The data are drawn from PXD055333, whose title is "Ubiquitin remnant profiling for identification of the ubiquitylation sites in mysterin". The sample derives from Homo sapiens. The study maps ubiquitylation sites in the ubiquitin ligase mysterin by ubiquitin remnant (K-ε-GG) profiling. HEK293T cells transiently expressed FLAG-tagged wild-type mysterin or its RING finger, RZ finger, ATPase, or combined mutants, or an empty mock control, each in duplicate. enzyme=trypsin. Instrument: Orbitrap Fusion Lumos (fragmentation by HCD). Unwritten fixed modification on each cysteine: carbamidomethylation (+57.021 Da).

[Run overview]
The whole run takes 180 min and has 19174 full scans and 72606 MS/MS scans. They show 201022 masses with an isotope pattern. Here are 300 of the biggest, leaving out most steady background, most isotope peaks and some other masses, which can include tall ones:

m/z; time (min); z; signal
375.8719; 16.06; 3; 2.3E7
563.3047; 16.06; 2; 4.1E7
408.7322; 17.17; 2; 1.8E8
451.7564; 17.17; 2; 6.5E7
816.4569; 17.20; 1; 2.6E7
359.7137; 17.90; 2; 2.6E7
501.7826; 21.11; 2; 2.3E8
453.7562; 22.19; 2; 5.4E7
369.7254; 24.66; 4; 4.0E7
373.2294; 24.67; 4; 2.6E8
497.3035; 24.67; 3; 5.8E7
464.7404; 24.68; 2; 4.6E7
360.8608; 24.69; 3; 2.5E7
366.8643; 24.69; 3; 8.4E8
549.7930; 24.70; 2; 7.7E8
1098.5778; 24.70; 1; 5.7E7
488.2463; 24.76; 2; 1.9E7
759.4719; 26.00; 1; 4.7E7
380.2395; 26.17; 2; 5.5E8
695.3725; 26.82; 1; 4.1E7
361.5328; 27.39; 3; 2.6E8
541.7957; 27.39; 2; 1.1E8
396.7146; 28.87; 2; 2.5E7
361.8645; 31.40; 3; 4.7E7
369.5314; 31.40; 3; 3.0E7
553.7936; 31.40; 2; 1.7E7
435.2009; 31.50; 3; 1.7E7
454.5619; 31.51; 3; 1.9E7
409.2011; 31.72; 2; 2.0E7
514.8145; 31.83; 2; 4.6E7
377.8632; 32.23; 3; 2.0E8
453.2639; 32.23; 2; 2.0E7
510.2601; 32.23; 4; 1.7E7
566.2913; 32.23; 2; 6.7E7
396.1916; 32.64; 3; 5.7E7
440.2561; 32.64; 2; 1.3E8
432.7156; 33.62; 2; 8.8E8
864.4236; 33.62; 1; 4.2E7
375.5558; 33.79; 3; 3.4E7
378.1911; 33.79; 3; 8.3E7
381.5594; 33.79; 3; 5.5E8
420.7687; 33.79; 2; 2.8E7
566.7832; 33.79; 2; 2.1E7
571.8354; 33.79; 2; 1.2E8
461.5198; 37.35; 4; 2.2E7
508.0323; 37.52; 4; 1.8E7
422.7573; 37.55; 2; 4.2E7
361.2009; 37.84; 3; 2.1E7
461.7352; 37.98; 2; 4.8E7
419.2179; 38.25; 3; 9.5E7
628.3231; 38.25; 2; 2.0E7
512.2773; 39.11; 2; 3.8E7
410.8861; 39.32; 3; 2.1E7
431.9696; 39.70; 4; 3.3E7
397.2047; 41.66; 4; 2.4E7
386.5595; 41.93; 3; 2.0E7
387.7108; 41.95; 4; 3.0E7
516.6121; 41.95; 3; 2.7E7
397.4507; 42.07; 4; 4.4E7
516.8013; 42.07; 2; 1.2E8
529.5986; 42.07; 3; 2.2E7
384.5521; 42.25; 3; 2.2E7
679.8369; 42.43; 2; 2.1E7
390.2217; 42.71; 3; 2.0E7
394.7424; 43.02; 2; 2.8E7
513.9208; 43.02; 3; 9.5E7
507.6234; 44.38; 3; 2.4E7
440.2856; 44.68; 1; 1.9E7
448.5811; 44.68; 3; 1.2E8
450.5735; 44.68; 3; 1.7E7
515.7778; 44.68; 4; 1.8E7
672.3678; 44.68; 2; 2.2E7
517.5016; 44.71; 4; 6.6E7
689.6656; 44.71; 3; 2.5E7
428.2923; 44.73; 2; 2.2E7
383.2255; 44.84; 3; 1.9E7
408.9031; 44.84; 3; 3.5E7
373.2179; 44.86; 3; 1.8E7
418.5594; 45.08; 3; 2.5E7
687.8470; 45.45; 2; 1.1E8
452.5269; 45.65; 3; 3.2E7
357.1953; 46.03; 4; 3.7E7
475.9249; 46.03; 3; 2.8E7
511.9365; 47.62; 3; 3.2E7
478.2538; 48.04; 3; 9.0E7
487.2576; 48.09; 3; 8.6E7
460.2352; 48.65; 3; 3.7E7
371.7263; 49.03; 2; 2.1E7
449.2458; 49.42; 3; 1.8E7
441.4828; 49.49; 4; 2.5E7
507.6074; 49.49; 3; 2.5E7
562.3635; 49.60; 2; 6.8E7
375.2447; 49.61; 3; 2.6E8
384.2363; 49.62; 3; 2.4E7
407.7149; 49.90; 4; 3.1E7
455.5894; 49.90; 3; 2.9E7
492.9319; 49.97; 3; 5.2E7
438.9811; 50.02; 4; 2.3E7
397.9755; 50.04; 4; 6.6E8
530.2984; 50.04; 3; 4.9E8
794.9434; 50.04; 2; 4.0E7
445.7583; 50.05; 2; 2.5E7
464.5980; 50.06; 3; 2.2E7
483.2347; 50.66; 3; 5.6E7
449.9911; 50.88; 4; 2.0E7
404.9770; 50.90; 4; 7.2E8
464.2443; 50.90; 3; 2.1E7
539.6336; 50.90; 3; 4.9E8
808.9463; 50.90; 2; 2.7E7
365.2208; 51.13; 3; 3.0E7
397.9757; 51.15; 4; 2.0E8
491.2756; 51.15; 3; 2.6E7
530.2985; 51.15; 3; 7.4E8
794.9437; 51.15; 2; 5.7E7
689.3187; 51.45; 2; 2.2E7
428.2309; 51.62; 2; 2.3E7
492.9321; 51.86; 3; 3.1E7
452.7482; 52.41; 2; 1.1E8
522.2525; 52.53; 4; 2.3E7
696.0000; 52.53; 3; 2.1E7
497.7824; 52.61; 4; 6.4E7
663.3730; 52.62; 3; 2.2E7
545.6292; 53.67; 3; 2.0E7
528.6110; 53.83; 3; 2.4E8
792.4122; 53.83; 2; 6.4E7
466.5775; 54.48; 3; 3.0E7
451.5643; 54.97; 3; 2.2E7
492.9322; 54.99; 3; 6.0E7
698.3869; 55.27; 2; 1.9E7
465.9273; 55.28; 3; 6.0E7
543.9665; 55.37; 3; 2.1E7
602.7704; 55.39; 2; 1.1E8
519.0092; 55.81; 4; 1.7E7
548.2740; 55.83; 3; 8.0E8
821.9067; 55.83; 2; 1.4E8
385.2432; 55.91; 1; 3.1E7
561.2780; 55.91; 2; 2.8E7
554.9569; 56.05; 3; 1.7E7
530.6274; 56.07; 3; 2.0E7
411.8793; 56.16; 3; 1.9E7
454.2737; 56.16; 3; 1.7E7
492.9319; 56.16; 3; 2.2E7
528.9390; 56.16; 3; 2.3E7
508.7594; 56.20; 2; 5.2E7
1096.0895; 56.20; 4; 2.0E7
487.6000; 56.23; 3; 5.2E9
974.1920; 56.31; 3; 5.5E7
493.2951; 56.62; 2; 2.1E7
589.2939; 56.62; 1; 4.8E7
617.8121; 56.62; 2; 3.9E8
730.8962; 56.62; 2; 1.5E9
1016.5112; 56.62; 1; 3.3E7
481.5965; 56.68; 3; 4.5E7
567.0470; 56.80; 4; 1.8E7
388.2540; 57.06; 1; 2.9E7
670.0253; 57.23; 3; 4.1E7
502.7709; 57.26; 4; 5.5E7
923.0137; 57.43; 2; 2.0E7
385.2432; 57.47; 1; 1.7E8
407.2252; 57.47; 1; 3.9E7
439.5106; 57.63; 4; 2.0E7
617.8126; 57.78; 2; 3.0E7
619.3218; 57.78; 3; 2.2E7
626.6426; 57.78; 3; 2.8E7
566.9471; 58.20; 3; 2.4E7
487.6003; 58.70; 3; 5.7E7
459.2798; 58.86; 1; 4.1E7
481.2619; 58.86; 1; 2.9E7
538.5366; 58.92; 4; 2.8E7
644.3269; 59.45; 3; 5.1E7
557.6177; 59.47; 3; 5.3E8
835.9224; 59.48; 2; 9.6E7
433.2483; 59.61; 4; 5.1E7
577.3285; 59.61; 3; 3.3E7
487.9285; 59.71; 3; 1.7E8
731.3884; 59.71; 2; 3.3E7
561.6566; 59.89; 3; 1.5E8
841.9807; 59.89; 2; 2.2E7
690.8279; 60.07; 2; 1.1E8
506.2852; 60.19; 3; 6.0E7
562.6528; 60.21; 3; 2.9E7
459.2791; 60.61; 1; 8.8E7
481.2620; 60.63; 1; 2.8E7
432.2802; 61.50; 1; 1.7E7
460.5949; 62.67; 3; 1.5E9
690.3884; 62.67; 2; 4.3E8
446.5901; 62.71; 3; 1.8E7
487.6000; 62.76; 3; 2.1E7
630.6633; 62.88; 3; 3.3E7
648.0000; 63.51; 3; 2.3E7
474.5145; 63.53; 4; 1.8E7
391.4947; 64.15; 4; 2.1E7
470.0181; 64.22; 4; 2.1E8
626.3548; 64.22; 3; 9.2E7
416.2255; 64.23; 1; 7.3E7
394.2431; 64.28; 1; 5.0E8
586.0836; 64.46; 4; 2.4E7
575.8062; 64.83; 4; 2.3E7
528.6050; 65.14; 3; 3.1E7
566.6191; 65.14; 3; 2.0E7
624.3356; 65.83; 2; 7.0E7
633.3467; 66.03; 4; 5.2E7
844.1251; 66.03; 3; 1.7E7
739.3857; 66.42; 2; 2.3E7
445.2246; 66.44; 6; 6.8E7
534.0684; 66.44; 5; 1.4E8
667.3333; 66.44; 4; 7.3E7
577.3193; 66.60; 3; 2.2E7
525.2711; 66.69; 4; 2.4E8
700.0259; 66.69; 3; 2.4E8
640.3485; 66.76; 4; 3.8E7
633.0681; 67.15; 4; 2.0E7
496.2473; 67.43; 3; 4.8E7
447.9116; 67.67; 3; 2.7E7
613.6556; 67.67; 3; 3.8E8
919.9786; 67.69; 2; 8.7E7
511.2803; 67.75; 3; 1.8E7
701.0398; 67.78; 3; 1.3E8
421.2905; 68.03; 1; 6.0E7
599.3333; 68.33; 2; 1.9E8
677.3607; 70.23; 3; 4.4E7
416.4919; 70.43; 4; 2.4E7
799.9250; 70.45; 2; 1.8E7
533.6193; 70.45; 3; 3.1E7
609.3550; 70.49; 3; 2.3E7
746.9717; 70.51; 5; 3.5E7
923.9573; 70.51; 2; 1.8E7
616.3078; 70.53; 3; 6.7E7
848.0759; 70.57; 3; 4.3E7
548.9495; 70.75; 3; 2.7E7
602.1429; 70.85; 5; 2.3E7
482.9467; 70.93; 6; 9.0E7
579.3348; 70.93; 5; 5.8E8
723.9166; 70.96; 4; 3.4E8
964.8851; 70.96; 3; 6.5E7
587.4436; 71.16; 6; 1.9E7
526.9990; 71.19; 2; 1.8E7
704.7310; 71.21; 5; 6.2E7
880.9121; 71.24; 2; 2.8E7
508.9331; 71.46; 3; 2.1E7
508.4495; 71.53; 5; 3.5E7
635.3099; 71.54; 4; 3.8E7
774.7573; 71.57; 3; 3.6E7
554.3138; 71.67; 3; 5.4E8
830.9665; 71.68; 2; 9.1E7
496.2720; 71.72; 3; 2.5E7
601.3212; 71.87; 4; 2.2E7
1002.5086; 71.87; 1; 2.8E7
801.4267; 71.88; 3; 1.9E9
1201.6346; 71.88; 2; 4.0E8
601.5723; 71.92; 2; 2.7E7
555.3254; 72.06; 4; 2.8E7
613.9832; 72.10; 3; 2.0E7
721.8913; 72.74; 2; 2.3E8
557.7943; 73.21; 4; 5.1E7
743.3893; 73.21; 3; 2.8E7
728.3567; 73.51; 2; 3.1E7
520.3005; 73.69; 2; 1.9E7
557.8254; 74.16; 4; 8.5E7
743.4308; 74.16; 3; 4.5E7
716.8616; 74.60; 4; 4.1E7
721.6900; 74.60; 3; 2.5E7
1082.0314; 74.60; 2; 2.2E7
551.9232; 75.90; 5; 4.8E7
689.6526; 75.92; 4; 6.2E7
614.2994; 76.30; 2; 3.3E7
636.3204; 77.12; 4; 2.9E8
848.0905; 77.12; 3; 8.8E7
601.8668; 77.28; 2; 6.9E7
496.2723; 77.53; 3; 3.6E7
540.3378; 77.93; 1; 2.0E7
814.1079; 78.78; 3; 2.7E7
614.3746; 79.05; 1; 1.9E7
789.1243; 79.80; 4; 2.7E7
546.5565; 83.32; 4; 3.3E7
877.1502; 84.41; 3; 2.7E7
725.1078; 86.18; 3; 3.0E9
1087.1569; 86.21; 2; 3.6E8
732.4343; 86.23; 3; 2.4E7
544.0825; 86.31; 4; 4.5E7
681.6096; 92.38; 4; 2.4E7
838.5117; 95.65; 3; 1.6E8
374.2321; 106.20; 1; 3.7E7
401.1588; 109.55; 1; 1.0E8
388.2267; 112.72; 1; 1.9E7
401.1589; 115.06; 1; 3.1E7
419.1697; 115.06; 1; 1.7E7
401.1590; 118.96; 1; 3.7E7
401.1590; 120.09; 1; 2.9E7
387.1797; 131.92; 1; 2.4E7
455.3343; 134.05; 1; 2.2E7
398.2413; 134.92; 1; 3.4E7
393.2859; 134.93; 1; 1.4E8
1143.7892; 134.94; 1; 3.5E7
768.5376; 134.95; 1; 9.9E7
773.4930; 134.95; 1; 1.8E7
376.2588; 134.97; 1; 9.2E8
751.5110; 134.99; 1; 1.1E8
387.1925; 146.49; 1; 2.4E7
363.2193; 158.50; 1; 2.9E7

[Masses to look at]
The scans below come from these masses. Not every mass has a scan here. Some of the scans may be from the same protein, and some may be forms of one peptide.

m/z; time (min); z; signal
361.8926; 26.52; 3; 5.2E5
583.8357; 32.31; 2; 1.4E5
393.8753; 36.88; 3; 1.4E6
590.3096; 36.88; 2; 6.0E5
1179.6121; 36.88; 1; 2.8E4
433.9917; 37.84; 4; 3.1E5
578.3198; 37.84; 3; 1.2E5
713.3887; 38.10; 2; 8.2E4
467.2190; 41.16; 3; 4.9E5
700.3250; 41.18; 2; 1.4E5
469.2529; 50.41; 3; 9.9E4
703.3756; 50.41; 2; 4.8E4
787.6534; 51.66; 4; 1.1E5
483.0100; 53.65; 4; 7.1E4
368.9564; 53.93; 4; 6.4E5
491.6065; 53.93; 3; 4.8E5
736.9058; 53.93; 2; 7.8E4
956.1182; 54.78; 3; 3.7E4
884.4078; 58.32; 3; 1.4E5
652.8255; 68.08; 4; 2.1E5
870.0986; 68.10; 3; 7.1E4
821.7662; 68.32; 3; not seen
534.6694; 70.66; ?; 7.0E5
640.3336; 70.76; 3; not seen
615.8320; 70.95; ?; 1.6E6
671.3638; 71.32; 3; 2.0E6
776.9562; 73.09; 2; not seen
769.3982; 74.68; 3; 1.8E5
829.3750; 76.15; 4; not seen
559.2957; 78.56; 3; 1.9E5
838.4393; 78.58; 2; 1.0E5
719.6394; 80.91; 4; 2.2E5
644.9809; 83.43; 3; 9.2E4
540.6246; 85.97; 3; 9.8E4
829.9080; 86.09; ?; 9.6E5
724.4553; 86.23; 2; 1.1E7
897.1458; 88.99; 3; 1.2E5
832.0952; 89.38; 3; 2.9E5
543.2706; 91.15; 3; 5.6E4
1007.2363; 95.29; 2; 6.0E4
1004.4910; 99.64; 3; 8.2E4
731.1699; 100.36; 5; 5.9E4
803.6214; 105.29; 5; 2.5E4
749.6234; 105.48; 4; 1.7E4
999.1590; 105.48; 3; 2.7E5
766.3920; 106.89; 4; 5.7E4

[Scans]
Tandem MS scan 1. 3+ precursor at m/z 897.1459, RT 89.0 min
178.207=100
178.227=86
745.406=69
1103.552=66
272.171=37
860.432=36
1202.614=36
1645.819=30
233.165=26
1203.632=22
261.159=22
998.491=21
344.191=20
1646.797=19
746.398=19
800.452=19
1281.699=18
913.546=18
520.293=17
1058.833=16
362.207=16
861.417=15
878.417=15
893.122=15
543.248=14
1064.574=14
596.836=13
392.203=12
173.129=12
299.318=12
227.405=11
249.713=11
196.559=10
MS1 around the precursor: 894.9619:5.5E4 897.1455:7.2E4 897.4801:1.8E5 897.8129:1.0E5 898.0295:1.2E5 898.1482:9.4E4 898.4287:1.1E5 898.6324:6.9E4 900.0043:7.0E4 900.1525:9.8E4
Ranked matches: {"IFTLETILISNNQVGSVDPQK[GG]MK": "90%"}
Source protein: Leucine-rich repeat-containing protein 40 (LRRC40, Q9H9A6)
Assignments:
| m/z | ion |
|---|---|
| 745.406 | y5 |
| 1103.552 | y9 |
| 860.432 | y6 |
| 1202.614 | y10 |
| 1645.819 | y14 |
| 233.165 | a2 |
| 261.159 | b2 |
| 800.452 | b7-H2O |
| 913.546 | b8-H2O |
| 520.293 | y3 |
| 362.207 | b3 |

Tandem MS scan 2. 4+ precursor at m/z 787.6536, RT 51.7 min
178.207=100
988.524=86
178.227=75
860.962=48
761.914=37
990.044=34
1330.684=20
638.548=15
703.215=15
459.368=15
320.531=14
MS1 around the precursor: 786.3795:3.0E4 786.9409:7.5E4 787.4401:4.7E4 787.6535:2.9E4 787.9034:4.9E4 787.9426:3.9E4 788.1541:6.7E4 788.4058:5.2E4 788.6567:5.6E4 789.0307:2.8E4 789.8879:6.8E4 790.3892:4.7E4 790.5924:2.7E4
Ranked matches: {"STAQQELDGK[GG]PASPTPVIVASHTANKEEK": "60%"}
Source protein: Coatomer subunit beta' (COPB2, P35606), if the peptide is right
Assignments:
| m/z | ion |
|---|---|
| 988.524 | y19++ |
| 860.962 | y16++ |
| 761.914 | y14++ |

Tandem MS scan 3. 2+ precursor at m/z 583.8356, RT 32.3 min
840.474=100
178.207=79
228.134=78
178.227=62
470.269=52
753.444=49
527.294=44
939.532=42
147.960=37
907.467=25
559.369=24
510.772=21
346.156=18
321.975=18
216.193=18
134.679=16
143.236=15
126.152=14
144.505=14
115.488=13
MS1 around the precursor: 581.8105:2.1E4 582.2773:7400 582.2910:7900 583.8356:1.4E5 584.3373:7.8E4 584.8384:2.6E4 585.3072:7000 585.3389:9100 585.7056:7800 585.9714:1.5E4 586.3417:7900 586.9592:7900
Ranked matches: {"LNVSHNK[GG]LK": "70%", "LNVSHNKLK[GG]": "30%"}
The site of the modification is ambiguous.
Source protein: Leucine-rich repeat-containing protein 40 (LRRC40, Q9H9A6)
Assignments (first sequence):
| m/z | ion |
|---|---|
| 840.474 | y6 |
| 228.134 | b2 |
| 470.269 | y7++ |
| 753.444 | y5 |
| 527.294 | y8++ |
| 939.532 | y7 |
| 907.467 | b7 |

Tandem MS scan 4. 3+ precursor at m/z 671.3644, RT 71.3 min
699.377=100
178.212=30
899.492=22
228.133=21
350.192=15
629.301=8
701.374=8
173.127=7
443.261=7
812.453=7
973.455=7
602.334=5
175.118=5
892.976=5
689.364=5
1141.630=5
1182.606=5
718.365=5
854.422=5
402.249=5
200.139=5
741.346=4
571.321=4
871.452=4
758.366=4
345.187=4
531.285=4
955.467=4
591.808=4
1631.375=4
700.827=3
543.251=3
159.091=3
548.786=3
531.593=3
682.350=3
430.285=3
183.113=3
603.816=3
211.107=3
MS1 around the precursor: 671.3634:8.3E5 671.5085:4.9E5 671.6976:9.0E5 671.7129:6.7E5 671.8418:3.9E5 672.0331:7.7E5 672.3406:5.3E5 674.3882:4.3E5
Ranked matches: {"LNLSSNELK[GG]SLPAEINR": "99%"}
Source protein: Leucine-rich repeat-containing protein 40 (LRRC40, Q9H9A6)
Assignments:
| m/z | ion |
|---|---|
| 699.377 | y6 |
| 899.492 | y8 |
| 228.133 | b2 |
| 350.192 | y6++ |
| 443.261 | internal-LK[GG]S |
| 812.453 | y7 |
| 175.118 | y1 |
| 892.976 | y15++ |
| 1141.630 | y9 |
| 1182.606 | b10-H2O |
| 854.422 | b8-NH3 |
| 402.249 | y3 |
| 200.139 | a2 |
| 741.346 | b7-NH3 |
| 571.321 | y9++ |
| 871.452 | b8 |
| 758.366 | b7 |
| 531.285 | y4 |
| 591.808 | b10-H2O++ |
| 548.786 | b9-NH3++ |
| 682.350 | y6-NH3 |
| 211.107 | b2-NH3 |

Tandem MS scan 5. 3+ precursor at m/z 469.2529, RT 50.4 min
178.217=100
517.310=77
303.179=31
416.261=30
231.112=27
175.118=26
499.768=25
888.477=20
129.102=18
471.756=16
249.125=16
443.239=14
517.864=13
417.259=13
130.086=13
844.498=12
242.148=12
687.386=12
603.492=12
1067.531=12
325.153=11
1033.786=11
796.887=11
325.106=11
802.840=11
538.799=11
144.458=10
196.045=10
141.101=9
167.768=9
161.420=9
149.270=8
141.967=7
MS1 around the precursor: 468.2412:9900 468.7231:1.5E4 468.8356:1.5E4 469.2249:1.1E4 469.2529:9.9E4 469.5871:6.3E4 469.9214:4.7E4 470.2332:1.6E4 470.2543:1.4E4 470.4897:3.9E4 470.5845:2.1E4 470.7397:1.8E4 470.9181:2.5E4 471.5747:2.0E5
Ranked matches: {"EFLQEK[GG]TLQR": "99%"}
Source protein: Serine/threonine-protein kinase OSR1 (OXSR1, O95747)
Assignments:
| m/z | ion |
|---|---|
| 517.310 | y4 |
| 303.179 | y2 |
| 416.261 | y3 |
| 175.118 | y1 |
| 499.768 | y7-H2O++ |
| 888.477 | y6 |
| 249.125 | a2 |

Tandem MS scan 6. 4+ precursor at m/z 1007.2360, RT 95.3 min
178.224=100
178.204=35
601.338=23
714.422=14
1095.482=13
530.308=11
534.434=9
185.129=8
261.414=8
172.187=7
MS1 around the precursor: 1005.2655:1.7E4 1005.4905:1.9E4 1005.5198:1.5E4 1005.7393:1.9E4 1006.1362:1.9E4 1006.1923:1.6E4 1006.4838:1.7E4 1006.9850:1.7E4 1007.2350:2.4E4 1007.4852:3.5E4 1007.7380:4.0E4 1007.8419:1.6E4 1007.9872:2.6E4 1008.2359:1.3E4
Ranked matches: {"ALELDGQSVK[GG]AHFFLGQCQLEMESYDEAIANLQR picked at isotope +1": "60%"}
Source protein: E3 ubiquitin-protein ligase CHIP (STUB1, Q9UNE7), if the peptide is right
Assignments:
| m/z | ion |
|---|---|
| 601.338 | y5 |
| 714.422 | y6 |
| 530.308 | y4 |
| 185.129 | b2 |

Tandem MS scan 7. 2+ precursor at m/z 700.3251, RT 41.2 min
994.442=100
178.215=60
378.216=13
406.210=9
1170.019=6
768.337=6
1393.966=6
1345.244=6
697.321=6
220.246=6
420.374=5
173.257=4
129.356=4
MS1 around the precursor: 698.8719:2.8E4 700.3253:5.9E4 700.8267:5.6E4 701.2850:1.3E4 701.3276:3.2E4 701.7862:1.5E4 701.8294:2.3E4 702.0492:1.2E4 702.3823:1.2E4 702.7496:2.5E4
Ranked matches: {"K[GG]YPEAAACYGR": "90%"}
Source protein: E3 ubiquitin-protein ligase CHIP (STUB1, Q9UNE7)
Assignments:
| m/z | ion |
|---|---|
| 994.442 | y9 |
| 378.216 | a2 |
| 406.210 | b2 |
| 768.337 | y7 |
| 697.321 | y6 |

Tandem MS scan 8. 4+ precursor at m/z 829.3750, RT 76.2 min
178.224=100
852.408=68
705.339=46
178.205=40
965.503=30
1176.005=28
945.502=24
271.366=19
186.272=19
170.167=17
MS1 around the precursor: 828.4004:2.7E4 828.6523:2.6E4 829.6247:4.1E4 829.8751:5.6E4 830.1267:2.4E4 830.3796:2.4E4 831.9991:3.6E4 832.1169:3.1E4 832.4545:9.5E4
Ranked matches: {"AQQACIEAK[GG]HDKYMADMDELFSQVDEK": "30%", "AQQACIEAKHDK[GG]YMADMDELFSQVDEK": "30%"}
The site of the modification is ambiguous.
Source protein: E3 ubiquitin-protein ligase CHIP (STUB1, Q9UNE7), if the peptide is right
Assignments (first sequence):
| m/z | ion |
|---|---|
| 852.408 | y7 |
| 705.339 | y6 |
| 965.503 | y8 |

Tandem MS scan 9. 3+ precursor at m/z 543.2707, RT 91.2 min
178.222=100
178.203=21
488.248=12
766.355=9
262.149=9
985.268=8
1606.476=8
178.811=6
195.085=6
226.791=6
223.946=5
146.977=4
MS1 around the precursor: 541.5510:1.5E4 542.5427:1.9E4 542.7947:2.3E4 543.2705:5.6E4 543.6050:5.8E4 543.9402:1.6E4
Ranked matches: {"DMFK[GG]LLMFPESR": "90%"}
Source protein: Exocyst complex component 8 (EXOC8, Q8IYI6)
Assignments:
| m/z | ion |
|---|---|
| 488.248 | y4 |
| 766.355 | y6 |
| 262.149 | y2 |

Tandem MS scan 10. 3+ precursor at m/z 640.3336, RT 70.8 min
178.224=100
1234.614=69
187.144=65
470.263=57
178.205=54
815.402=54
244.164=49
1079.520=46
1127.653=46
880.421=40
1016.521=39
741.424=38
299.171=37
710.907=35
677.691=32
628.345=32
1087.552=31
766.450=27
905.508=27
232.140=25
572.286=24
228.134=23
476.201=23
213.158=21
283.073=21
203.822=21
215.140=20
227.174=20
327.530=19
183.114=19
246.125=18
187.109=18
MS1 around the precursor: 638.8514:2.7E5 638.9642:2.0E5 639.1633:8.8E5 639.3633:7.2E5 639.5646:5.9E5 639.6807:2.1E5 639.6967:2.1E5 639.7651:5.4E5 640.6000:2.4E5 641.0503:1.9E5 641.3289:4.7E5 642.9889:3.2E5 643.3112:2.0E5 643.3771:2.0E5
Ranked matches: {"K[GG]GINTLVTYDMVPEPK": "85%"}
Source protein: Cytochrome c oxidase subunit 5A, mitochondrial (COX5A, P20674)
Assignments:
| m/z | ion |
|---|---|
| 470.263 | y4 |
| 815.402 | y7 |
| 244.164 | y2 |
| 1079.520 | y9 |
| 741.424 | b6 |
| 628.345 | b5 |
| 187.109 | y3++ |

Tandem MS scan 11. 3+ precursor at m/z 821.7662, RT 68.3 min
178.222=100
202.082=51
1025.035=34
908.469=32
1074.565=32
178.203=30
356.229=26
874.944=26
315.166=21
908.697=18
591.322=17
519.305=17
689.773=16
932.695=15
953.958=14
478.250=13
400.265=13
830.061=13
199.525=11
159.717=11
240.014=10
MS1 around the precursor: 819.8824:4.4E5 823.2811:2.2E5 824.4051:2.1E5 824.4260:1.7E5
Ranked matches: {"SNIVTSINFSK[GG]NQLCEIPKR picked at isotope +1": "60%"}
Source protein: Leucine-rich repeat-containing protein 40 (LRRC40, Q9H9A6), if the peptide is right
Assignments:
| m/z | ion |
|---|---|
| 202.082 | b2 |
| 1025.035 | y16++ |
| 1074.565 | y17++ |
| 315.166 | b3 |
| 400.265 | y3 |

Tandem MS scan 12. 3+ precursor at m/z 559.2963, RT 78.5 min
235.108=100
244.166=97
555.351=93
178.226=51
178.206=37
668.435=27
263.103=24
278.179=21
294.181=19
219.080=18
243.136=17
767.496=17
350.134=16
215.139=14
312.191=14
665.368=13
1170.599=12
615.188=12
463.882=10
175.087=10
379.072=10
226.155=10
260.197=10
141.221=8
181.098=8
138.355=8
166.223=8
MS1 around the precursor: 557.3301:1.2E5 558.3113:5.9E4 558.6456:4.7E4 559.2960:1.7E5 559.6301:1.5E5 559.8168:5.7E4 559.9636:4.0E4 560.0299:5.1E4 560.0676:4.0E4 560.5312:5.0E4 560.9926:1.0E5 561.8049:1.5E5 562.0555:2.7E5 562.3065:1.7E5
Ranked matches: {"DFSMADK[GG]VLPTIPK": "90%"}
Source protein: Coatomer subunit beta' (COPB2, P35606)
Assignments:
| m/z | ion |
|---|---|
| 235.108 | a2 |
| 244.166 | y2 |
| 555.351 | y5 |
| 668.435 | y6 |
| 263.103 | b2 |
| 278.179 | y5++ |
| 294.181 | internal-LPT-H2O |
| 219.080 | internal-SM |
| 767.496 | y7 |
| 350.134 | b3 |
| 215.139 | internal-TI |
| 312.191 | internal-LPT |
| 226.155 | y2-H2O |

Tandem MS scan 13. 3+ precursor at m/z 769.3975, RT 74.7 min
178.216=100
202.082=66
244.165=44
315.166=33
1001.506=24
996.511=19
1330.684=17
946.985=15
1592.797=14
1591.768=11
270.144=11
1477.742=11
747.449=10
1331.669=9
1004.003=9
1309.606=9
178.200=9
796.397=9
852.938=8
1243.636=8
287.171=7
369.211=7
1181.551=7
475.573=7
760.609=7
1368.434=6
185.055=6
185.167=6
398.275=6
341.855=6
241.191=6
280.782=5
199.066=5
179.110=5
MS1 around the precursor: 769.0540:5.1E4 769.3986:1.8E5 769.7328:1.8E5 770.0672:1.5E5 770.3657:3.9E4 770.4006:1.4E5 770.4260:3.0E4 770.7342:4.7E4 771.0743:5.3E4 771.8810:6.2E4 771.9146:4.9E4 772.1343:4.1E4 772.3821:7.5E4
Ranked matches: {"SNIVTSINFSK[GG]NQLCEIPK": "99%"}
Source protein: Leucine-rich repeat-containing protein 40 (LRRC40, Q9H9A6)
Assignments:
| m/z | ion |
|---|---|
| 202.082 | b2 |
| 244.165 | y2 |
| 315.166 | b3 |
| 1001.506 | y8 |
| 996.511 | y16++ |
| 1330.684 | y10 |
| 946.985 | y15++ |
| 1477.742 | y11 |
| 796.397 | y12++ |
| 852.938 | y13++ |
| 1243.636 | y9 |
| 287.171 | a3 |
| 185.055 | b2-NH3 |

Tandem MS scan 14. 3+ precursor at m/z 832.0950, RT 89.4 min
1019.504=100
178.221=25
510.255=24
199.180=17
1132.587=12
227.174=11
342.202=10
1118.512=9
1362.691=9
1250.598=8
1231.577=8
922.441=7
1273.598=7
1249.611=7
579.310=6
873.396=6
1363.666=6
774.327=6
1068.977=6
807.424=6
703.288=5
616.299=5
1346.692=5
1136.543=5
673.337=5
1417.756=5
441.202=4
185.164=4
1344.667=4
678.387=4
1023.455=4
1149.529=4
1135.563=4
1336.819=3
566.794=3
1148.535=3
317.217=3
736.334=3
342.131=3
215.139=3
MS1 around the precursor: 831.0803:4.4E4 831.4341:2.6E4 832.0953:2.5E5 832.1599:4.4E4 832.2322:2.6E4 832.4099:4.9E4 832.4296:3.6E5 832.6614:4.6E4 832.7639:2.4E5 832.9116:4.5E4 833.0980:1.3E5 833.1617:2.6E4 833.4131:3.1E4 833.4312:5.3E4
Ranked matches: {"ILDYSDK[GG]QATLIPDEVFDAVK": "99%"}
Source protein: Leucine-rich repeat-containing protein 40 (LRRC40, Q9H9A6)
Assignments:
| m/z | ion |
|---|---|
| 1019.504 | y9 |
| 510.255 | y9++ |
| 199.180 | a2 |
| 1132.587 | y10 |
| 227.174 | b2 |
| 342.202 | b3 |
| 1362.691 | b11 |
| 1231.577 | b10-H2O |
| 922.441 | y8 |
| 1249.611 | b10 |
| 579.310 | y5 |
| 807.424 | y7 |
| 703.288 | internal-PDEVFD |
| 616.299 | b10-H2O++ |
| 673.337 | b11-NH3++ |
| 1417.756 | y13 |
| 1344.667 | b11-H2O |
| 678.387 | y6 |
| 566.794 | y10++ |
| 317.217 | y3 |
| 342.131 | internal-PDE |
| 215.139 | internal-TL |

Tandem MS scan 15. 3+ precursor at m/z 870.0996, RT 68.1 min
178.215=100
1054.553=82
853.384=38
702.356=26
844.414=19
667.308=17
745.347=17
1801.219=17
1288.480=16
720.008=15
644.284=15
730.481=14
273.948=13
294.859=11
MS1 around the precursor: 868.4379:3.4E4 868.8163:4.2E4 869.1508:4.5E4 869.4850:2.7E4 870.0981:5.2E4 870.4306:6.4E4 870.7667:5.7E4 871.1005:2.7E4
Ranked matches: {"ETHADLWPAK[GG]QYPLVTPNEER": "90%"}
Source protein: Coatomer subunit beta' (COPB2, P35606)
Assignments:
| m/z | ion |
|---|---|
| 1054.553 | y9 |
| 853.384 | b7 |
| 702.356 | internal-PAK[GG]QY |
| 844.414 | y7 |
| 667.308 | b6 |
| 745.347 | y6 |

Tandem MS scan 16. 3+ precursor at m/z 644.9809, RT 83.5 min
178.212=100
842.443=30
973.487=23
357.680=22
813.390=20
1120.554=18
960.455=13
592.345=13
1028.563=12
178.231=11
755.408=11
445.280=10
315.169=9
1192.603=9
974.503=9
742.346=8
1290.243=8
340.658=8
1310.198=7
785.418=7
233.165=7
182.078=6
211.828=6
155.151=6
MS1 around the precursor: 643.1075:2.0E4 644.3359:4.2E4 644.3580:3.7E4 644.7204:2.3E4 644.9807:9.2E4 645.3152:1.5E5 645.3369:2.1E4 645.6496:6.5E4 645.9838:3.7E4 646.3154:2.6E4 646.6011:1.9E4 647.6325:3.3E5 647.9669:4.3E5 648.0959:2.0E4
Ranked matches: {"DGK[GG]NNVAFMSYFLQGK": "90%"}
Source protein: Coatomer subunit beta' (COPB2, P35606)
Assignments:
| m/z | ion |
|---|---|
| 842.443 | y7 |
| 973.487 | y8 |
| 813.390 | b7 |
| 1120.554 | y9 |
| 960.455 | b8 |
| 592.345 | y5 |
| 755.408 | y6 |
| 445.280 | y4 |
| 315.169 | y3-NH3 |
| 742.346 | b6 |

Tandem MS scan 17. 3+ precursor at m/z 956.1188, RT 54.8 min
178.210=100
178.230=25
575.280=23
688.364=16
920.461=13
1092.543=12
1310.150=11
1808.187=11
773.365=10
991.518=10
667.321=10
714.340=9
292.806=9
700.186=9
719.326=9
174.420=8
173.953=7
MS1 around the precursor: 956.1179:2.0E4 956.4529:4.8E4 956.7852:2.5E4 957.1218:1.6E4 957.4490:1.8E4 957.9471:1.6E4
Ranked matches: {"SKIK[GG]DDGPSQSESATETAMTLPSESR": "30%", "SK[GG]IKDDGPSQSESATETAMTLPSESR": "30%"}
The site of the modification is ambiguous.
Source protein: Leucine-rich repeat-containing protein 40 (LRRC40, Q9H9A6), if the peptide is right
Assignments (first sequence):
| m/z | ion |
|---|---|
| 575.280 | y5 |
| 688.364 | y6 |
| 920.461 | y8 |
| 1092.543 | y10 |

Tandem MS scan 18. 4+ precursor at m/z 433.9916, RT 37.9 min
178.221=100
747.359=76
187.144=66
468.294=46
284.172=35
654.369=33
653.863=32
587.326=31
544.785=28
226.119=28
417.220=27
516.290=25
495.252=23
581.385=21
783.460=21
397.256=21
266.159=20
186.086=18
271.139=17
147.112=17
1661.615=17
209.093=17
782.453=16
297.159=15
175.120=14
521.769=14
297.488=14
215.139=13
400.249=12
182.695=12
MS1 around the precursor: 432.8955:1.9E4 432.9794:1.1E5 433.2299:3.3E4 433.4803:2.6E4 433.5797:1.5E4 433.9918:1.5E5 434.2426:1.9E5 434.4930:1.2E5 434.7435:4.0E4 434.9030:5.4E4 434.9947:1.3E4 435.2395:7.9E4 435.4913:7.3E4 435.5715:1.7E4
Ranked matches: {"[Acetyl]-AANKPK[GG]GQNSLALHK": "85%", "[Acetyl]-AANK[GG]PKGQNSLALHK": "10%"}
The site of the modification is ambiguous.
Source protein: Ras-related protein Ral-A (RALA, P11233)
Assignments (first sequence):
| m/z | ion |
|---|---|
| 468.294 | y4 |
| 284.172 | y2 |
| 654.369 | y11++ isotope |
| 653.863 | y11++ |
| 581.385 | y5 |
| 397.256 | y3 |
| 266.159 | y2-H2O |
| 271.139 | a3 |
| 147.112 | y1 |
| 782.453 | y7 |

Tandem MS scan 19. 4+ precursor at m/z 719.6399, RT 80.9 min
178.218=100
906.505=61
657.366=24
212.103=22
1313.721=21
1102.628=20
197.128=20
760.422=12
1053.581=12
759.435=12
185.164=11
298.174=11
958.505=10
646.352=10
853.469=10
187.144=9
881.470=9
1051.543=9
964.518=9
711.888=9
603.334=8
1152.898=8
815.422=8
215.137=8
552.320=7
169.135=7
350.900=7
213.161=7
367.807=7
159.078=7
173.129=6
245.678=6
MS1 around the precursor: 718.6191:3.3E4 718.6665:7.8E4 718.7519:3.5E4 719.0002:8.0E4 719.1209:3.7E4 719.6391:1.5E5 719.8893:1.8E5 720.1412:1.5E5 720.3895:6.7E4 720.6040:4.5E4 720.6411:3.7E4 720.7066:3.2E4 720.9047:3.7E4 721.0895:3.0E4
Ranked matches: {"LTTPVFGK[GG]GVAYDVPNPVFLEQK[GG]K": "35%"}
Source protein: Lanosterol 14-alpha demethylase (CYP51A1, Q16850), if the peptide is right
Assignments:
| m/z | ion |
|---|---|
| 906.505 | y6 |
| 657.366 | y10++ |
| 212.103 | internal-PN |
| 1313.721 | y10 |
| 1102.628 | y8 |
| 197.128 | b2-H2O |
| 759.435 | y5 |
| 298.174 | b3-H2O |
| 646.352 | y4 |
| 187.144 | a2 |
| 881.470 | y14++ |
| 215.137 | b2 |

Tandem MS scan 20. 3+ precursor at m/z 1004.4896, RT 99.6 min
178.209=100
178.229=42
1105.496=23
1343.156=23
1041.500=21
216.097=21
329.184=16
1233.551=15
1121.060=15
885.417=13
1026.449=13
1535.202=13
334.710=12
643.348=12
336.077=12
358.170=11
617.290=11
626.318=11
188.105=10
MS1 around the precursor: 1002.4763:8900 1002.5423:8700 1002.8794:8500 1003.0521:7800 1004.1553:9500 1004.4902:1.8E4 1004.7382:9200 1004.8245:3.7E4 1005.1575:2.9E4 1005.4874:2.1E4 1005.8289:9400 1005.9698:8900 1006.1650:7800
Ranked matches: {"NTLFNLSNFLDK[GG]SGLQGYDM[Oxidation]STFIR": "60%"}
Source protein: Phosphatidylinositol-binding clathrin assembly protein (PICALM, Q13492), if the peptide is right
Assignments:
| m/z | ion |
|---|---|
| 1105.496 | y9 |
| 1041.500 | y9-CH4SO |
| 216.097 | b2 |
| 329.184 | b3 |
| 1233.551 | y10 |
| 885.417 | y7 |
| 617.290 | y10++ |
| 188.105 | a2 |

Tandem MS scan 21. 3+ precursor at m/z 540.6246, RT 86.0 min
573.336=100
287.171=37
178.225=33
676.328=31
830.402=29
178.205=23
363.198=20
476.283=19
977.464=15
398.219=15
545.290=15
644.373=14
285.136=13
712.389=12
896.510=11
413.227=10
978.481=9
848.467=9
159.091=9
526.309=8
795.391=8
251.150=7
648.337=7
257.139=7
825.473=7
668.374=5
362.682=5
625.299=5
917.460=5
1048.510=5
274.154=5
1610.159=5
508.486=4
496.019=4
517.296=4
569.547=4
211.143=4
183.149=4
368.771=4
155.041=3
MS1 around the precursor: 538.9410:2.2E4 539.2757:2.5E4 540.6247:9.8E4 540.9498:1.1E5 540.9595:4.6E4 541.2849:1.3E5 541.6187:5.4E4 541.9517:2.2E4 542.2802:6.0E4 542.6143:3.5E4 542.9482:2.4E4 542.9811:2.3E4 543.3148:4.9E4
Ranked matches: {"HFPGWVALWLHTR": "99%"}
Source protein: DNA-binding protein REPIN1 (REPIN1, Q9BWE0)
Assignments:
| m/z | ion |
|---|---|
| 285.136 | b2 |
| 712.389 | y5 |
| 896.510 | y7 |
| 413.227 | y3 |
| 159.091 | imm W |
| 526.309 | y4 |
| 795.391 | b7 |
| 257.139 | a2 |
| 825.473 | y6 |
| 668.374 | y11++ |
| 362.682 | b6++ |
| 625.299 | b5 |

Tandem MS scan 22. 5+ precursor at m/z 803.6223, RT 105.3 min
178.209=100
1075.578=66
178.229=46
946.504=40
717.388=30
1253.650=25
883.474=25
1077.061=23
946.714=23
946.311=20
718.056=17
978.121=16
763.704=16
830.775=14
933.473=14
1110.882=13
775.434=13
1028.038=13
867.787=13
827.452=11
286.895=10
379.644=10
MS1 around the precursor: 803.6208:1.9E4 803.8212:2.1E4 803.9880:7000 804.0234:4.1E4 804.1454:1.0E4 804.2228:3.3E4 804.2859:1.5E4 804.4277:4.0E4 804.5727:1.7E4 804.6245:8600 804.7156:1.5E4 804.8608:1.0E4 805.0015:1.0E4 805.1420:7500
Ranked matches: {"VAEQVGIDRGDIPDLSQAPSSLLDALEQHLASLEGK[GG]K": "50%", "VAEQVGIDRGDIPDLSQAPSSLLDALEQHLASLEGKK[GG]": "5%"}
The site of the modification is ambiguous.
Source protein: Phosphatidylinositol-binding clathrin assembly protein (PICALM, Q13492), if the peptide is right
Assignments (first sequence):
| m/z | ion |
|---|---|
| 1075.578 | y19++ |
| 717.388 | y19+++ |
| 1253.650 | b12 |
| 883.474 | y15++ |
| 775.434 | y6 |

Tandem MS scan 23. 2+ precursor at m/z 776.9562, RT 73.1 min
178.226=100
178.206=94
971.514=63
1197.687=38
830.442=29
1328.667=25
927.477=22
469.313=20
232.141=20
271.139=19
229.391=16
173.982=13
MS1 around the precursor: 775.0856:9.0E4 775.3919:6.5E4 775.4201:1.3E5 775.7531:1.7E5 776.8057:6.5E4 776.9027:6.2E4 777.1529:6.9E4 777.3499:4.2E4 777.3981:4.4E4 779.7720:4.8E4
Ranked matches: {"LK[GG]ILPEEITNLR": "90%"}
Source protein: Leucine-rich repeat-containing protein 40 (LRRC40, Q9H9A6)
Assignments:
| m/z | ion |
|---|---|
| 971.514 | y8 |
| 1197.687 | y10 |
| 469.313 | b3 |

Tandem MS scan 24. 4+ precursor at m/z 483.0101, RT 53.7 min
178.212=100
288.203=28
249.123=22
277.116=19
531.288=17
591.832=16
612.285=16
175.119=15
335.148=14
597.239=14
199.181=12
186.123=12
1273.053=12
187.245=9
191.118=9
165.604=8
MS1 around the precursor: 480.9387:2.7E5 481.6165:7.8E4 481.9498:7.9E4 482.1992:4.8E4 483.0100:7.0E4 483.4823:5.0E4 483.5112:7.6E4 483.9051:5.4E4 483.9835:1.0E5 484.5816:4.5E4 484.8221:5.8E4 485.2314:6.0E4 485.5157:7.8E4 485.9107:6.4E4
Ranked matches: {"FEEGVGKPAK[GG]QLQDLR": "85%"}
Source protein: Exocyst complex component 8 (EXOC8, Q8IYI6)
Assignments:
| m/z | ion |
|---|---|
| 288.203 | y2 |
| 249.123 | a2 |
| 277.116 | b2 |
| 531.288 | y4 |
| 591.832 | y9++ |
| 175.119 | y1 |

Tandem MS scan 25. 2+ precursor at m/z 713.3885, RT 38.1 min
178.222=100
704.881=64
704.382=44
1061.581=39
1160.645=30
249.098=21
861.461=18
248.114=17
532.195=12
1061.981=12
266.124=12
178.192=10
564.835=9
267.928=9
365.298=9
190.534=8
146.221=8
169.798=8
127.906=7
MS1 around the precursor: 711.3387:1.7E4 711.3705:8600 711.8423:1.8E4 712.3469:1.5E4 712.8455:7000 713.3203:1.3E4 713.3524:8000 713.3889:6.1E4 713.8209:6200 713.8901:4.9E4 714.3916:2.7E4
Ranked matches: {"QHVSIIEK[GG]ETK": "75%", "QHVSIIEKETK[GG]": "15%"}
The site of the modification is ambiguous.
Source protein: Lanosterol 14-alpha demethylase (CYP51A1, Q16850)
Assignments (first sequence):
| m/z | ion |
|---|---|
| 704.881 | precursor-NH3++ |
| 704.382 | precursor-H2O++ |
| 1061.581 | y8 |
| 1160.645 | y9 |
| 249.098 | b2-NH3 |
| 861.461 | y6 |
| 248.114 | b2-H2O |
| 266.124 | b2 |

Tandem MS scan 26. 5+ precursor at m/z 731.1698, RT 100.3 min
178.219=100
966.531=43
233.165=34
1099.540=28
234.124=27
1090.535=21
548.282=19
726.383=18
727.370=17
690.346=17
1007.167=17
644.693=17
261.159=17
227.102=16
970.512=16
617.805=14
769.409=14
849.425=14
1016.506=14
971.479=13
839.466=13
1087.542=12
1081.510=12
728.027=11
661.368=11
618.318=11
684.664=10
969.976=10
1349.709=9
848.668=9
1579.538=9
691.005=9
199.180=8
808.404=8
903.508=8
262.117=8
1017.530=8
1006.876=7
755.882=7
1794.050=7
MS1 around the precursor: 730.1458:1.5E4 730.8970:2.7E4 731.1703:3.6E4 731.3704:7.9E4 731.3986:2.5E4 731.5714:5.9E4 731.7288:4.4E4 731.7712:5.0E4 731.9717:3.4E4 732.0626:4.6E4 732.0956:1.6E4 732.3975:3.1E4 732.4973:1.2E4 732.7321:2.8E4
Ranked matches: {"FLPEFPSCSLLK[GG]ELHVGENQIEMLEAEHLK": "60%"}
Source protein: Leucine-rich repeat-containing protein 40 (LRRC40, Q9H9A6), if the peptide is right
Assignments:
| m/z | ion |
|---|---|
| 233.165 | a2 |
| 1099.540 | y9 |
| 1090.535 | b18-H2O++ |
| 726.383 | y6 |
| 690.346 | b17+++ |
| 261.159 | b2 |
| 970.512 | y8 |
| 839.466 | y7 |

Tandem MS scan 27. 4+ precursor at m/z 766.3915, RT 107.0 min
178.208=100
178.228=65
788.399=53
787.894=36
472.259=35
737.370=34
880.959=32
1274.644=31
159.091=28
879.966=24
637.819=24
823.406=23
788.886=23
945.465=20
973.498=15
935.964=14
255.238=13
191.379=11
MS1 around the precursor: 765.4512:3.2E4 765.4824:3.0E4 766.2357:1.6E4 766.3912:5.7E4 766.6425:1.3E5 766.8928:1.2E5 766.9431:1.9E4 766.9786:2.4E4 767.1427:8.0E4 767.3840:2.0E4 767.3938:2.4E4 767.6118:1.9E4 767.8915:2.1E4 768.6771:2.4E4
Ranked matches: {"ADIWSFGITAIELATGAAPYHK[GG]YPPMK": "60%"}
Source protein: Serine/threonine-protein kinase OSR1 (OXSR1, O95747), if the peptide is right
Assignments:
| m/z | ion |
|---|---|
| 788.399 | y13++ isotope |
| 787.894 | y13++ |
| 472.259 | y4 |
| 737.370 | y12++ |
| 1274.644 | y9 |
| 159.091 | imm W |
| 879.966 | y15++ |
| 637.819 | y9++ |
| 823.406 | y14++ |
| 935.964 | y16-NH3++ |

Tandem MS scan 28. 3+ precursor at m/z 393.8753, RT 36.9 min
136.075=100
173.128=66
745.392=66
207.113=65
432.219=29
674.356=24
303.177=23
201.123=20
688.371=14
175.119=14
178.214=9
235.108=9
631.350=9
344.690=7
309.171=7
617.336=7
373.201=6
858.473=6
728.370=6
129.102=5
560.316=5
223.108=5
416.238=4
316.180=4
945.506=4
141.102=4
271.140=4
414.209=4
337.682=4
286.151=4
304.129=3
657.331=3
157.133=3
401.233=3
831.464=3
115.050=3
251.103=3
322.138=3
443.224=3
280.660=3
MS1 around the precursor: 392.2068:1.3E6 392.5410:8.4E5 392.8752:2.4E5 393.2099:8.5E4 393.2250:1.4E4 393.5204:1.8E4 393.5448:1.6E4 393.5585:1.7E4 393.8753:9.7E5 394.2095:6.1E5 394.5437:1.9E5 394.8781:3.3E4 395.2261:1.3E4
Ranked matches: {"AYSLAK[GG]EQR": "98%"}
Source protein: E3 ubiquitin-protein ligase CHIP (STUB1, Q9UNE7)
Assignments:
| m/z | ion |
|---|---|
| 136.075 | imm Y |
| 173.128 | internal-SL-CO |
| 745.392 | y5 |
| 207.113 | a2 |
| 432.219 | y3 |
| 674.356 | y4 |
| 303.177 | y2 |
| 201.123 | internal-SL |
| 175.119 | y1 |
| 235.108 | b2 |
| 373.201 | y5++ |
| 858.473 | y6 |
| 728.370 | y5-NH3 |
| 223.108 | internal-YS-CO |
| 945.506 | y7 |
| 414.209 | y3-H2O |
| 337.682 | y4++ |
| 286.151 | y2-NH3 |
| 304.129 | b3-H2O |
| 657.331 | y4-NH3 |
| 251.103 | internal-YS |
| 322.138 | b3 |
| 443.224 | internal-AK[GG]E |

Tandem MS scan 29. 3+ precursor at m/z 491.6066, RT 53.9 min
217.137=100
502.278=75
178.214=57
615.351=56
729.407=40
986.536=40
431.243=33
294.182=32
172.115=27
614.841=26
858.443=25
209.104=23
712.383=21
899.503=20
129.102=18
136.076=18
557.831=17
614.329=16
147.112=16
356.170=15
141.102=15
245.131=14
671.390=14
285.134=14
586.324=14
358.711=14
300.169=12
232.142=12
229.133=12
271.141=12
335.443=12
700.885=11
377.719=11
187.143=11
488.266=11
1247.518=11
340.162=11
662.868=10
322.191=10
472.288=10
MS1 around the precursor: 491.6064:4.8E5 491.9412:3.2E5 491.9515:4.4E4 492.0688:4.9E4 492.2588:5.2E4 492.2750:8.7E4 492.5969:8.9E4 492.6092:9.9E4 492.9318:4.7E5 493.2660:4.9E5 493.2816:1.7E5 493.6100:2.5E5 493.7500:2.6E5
Ranked matches: {"MLK[GG]SGLNIAHFK": "99%"}
Source protein: Lanosterol 14-alpha demethylase (CYP51A1, Q16850)
Assignments:
| m/z | ion |
|---|---|
| 217.137 | a2 |
| 502.278 | y4 |
| 615.351 | y5 |
| 729.407 | y6 |
| 986.536 | y9 |
| 431.243 | y3 |
| 294.182 | y2 |
| 614.841 | y10++ |
| 858.443 | b7 |
| 209.104 | internal-AH |
| 712.383 | y6-NH3 |
| 899.503 | y8 |
| 129.102 | y1-H2O |
| 147.112 | y1 |
| 356.170 | internal-AHF |
| 245.131 | b2 |
| 671.390 | y11++ |
| 285.134 | internal-HF |
| 662.868 | y11-NH3++ |

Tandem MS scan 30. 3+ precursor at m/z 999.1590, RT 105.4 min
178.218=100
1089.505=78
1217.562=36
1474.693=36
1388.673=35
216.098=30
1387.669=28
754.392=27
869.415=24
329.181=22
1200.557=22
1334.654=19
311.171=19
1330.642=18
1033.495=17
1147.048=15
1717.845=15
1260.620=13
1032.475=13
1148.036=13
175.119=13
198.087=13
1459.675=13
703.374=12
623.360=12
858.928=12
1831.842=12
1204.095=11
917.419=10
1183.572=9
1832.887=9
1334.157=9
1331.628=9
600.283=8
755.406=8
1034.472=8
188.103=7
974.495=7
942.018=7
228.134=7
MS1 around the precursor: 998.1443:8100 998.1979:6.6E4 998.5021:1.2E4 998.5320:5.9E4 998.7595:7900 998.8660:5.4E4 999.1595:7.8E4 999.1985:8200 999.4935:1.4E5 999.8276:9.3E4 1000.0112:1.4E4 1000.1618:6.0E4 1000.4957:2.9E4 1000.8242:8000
Ranked matches: {"NTLFNLSNFLDK[GG]SGLQGYDMSTFIR": "99%"}
Source protein: Phosphatidylinositol-binding clathrin assembly protein (PICALM, Q13492)
Assignments:
| m/z | ion |
|---|---|
| 1089.505 | y9 |
| 1217.562 | y10 |
| 1474.693 | y13 |
| 1388.673 | y12 isotope |
| 216.098 | b2 |
| 1387.669 | y12 |
| 754.392 | y6 |
| 869.415 | y7 |
| 329.181 | b3 |
| 1200.557 | y10-NH3 |
| 1334.654 | y22++ isotope |
| 311.171 | b3-H2O |
| 1330.642 | y11 |
| 1033.495 | b9-H2O |
| 1147.048 | y19++ |
| 1260.620 | y21++ |
| 1032.475 | y8 |
| 175.119 | y1 |
| 198.087 | b2-H2O |
| 703.374 | b6 |
| 623.360 | y5 |
| 858.928 | y14++ |
| 1831.842 | y15 |
| 1334.157 | y22++ |
| 600.283 | y10-H2O++ |
| 188.103 | a2 |
| 228.134 | internal-NL |

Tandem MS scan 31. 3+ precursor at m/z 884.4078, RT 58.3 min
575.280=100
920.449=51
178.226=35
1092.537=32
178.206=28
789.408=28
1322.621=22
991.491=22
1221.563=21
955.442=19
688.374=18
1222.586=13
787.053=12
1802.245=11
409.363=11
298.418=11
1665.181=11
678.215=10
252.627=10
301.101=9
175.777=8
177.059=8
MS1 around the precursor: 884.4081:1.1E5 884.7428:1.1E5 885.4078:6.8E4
Ranked matches: {"IK[GG]DDGPSQSESATETAMTLPSESR": "90%"}
Source protein: Leucine-rich repeat-containing protein 40 (LRRC40, Q9H9A6)
Assignments:
| m/z | ion |
|---|---|
| 575.280 | y5 |
| 920.449 | y8 |
| 1092.537 | y10 |
| 789.408 | y7 |
| 1322.621 | y12 |
| 991.491 | y9 |
| 1221.563 | y11 |
| 955.442 | b8 |
| 688.374 | y6 |

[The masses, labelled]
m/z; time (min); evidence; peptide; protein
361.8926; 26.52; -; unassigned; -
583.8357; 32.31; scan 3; LNVSHNK[GG]LK (site uncertain); LRRC40
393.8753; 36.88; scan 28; AYSLAK[GG]EQR; STUB1
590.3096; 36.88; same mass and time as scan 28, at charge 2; AYSLAK[GG]EQR; STUB1
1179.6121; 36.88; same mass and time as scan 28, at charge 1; AYSLAK[GG]EQR; STUB1
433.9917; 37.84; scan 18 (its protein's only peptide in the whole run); [Acetyl]-AANKPK[GG]GQNSLALHK (site uncertain); RALA (rests on one peptide)
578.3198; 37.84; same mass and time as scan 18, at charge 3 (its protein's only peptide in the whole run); [Acetyl]-AANKPK[GG]GQNSLALHK (site uncertain); RALA (rests on one peptide)
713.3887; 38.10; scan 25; QHVSIIEK[GG]ETK (site uncertain); CYP51A1
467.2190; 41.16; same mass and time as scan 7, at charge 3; K[GG]YPEAAACYGR; STUB1
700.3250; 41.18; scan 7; K[GG]YPEAAACYGR; STUB1
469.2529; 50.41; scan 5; EFLQEK[GG]TLQR; OXSR1
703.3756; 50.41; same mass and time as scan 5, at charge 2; EFLQEK[GG]TLQR; OXSR1
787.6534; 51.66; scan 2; STAQQELDGK[GG]PASPTPVIVASHTANKEEK (uncertain); COPB2, if the peptide is right
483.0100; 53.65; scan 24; FEEGVGKPAK[GG]QLQDLR; EXOC8
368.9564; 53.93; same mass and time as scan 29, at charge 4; MLK[GG]SGLNIAHFK; CYP51A1
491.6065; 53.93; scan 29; MLK[GG]SGLNIAHFK; CYP51A1
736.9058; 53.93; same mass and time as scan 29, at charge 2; MLK[GG]SGLNIAHFK; CYP51A1
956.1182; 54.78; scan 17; SKIK[GG]DDGPSQSESATETAMTLPSESR (only a guess); LRRC40, if the peptide is right
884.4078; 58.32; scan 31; IK[GG]DDGPSQSESATETAMTLPSESR; LRRC40
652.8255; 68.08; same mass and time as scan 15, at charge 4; ETHADLWPAK[GG]QYPLVTPNEER; COPB2
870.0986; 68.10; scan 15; ETHADLWPAK[GG]QYPLVTPNEER; COPB2
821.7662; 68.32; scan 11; SNIVTSINFSK[GG]NQLCEIPKR picked at isotope +1 (uncertain); LRRC40, if the peptide is right
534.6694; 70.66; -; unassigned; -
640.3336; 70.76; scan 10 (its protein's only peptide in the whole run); K[GG]GINTLVTYDMVPEPK; COX5A (rests on one peptide)
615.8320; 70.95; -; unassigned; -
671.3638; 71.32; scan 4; LNLSSNELK[GG]SLPAEINR; LRRC40
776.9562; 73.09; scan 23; LK[GG]ILPEEITNLR; LRRC40
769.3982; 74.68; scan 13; SNIVTSINFSK[GG]NQLCEIPK; LRRC40
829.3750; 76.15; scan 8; AQQACIEAK[GG]HDKYMADMDELFSQVDEK (only a guess); STUB1, if the peptide is right
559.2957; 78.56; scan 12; DFSMADK[GG]VLPTIPK; COPB2
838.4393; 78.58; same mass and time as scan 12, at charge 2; DFSMADK[GG]VLPTIPK; COPB2
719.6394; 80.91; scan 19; LTTPVFGK[GG]GVAYDVPNPVFLEQK[GG]K (only a guess); CYP51A1, if the peptide is right
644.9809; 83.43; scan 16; DGK[GG]NNVAFMSYFLQGK; COPB2
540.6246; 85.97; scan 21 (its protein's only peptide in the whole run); HFPGWVALWLHTR; REPIN1 (rests on one peptide)
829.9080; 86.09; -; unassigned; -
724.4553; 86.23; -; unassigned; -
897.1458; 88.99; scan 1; IFTLETILISNNQVGSVDPQK[GG]MK; LRRC40
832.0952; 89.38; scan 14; ILDYSDK[GG]QATLIPDEVFDAVK; LRRC40
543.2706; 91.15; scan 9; DMFK[GG]LLMFPESR; EXOC8
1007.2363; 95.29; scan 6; ALELDGQSVK[GG]AHFFLGQCQLEMESYDEAIANLQR picked at isotope +1 (uncertain); STUB1, if the peptide is right
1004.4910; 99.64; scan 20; NTLFNLSNFLDK[GG]SGLQGYDM[Oxidation]STFIR (uncertain); PICALM, if the peptide is right
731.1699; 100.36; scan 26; FLPEFPSCSLLK[GG]ELHVGENQIEMLEAEHLK (uncertain); LRRC40, if the peptide is right
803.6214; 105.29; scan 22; VAEQVGIDRGDIPDLSQAPSSLLDALEQHLASLEGK[GG]K (uncertain); PICALM, if the peptide is right
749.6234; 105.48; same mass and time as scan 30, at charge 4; NTLFNLSNFLDK[GG]SGLQGYDMSTFIR; PICALM
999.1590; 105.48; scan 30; NTLFNLSNFLDK[GG]SGLQGYDMSTFIR; PICALM
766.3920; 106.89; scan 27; ADIWSFGITAIELATGAAPYHK[GG]YPPMK (uncertain); OXSR1, if the peptide is right

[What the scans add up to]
- Scans 1, 3, 4, 13, 14, 23 and 31: 7 peptides of Leucine-rich repeat-containing protein 40 (LRRC40, Q9H9A6). These scans cover residues 133-151, 202-218, 369-392, 403-442 and 517-539 of its 602 residues. Scans 11, 17 and 26 may belong here too.
- Scans 7 and 28: 2 peptides of E3 ubiquitin-protein ligase CHIP (STUB1, Q9UNE7). These scans cover residues 41-51 and 120-128 of its 303 residues. Scans 6 and 8 may belong here too.
- Scans 9 and 24: 2 peptides of Exocyst complex component 8 (EXOC8, Q8IYI6). These scans cover residues 249-260 and 693-708 of its 725 residues.
- Scans 12, 15 and 16: 3 peptides of Coatomer subunit beta' (COPB2, P35606). These scans cover residues 602-615, 722-737 and 813-833 of its 906 residues. Scan 2 may belong here too.
- Scans 25 and 29: 2 peptides of Lanosterol 14-alpha demethylase (CYP51A1, Q16850). These scans cover residues 164-186 of its 509 residues. Scan 19 may belong here too.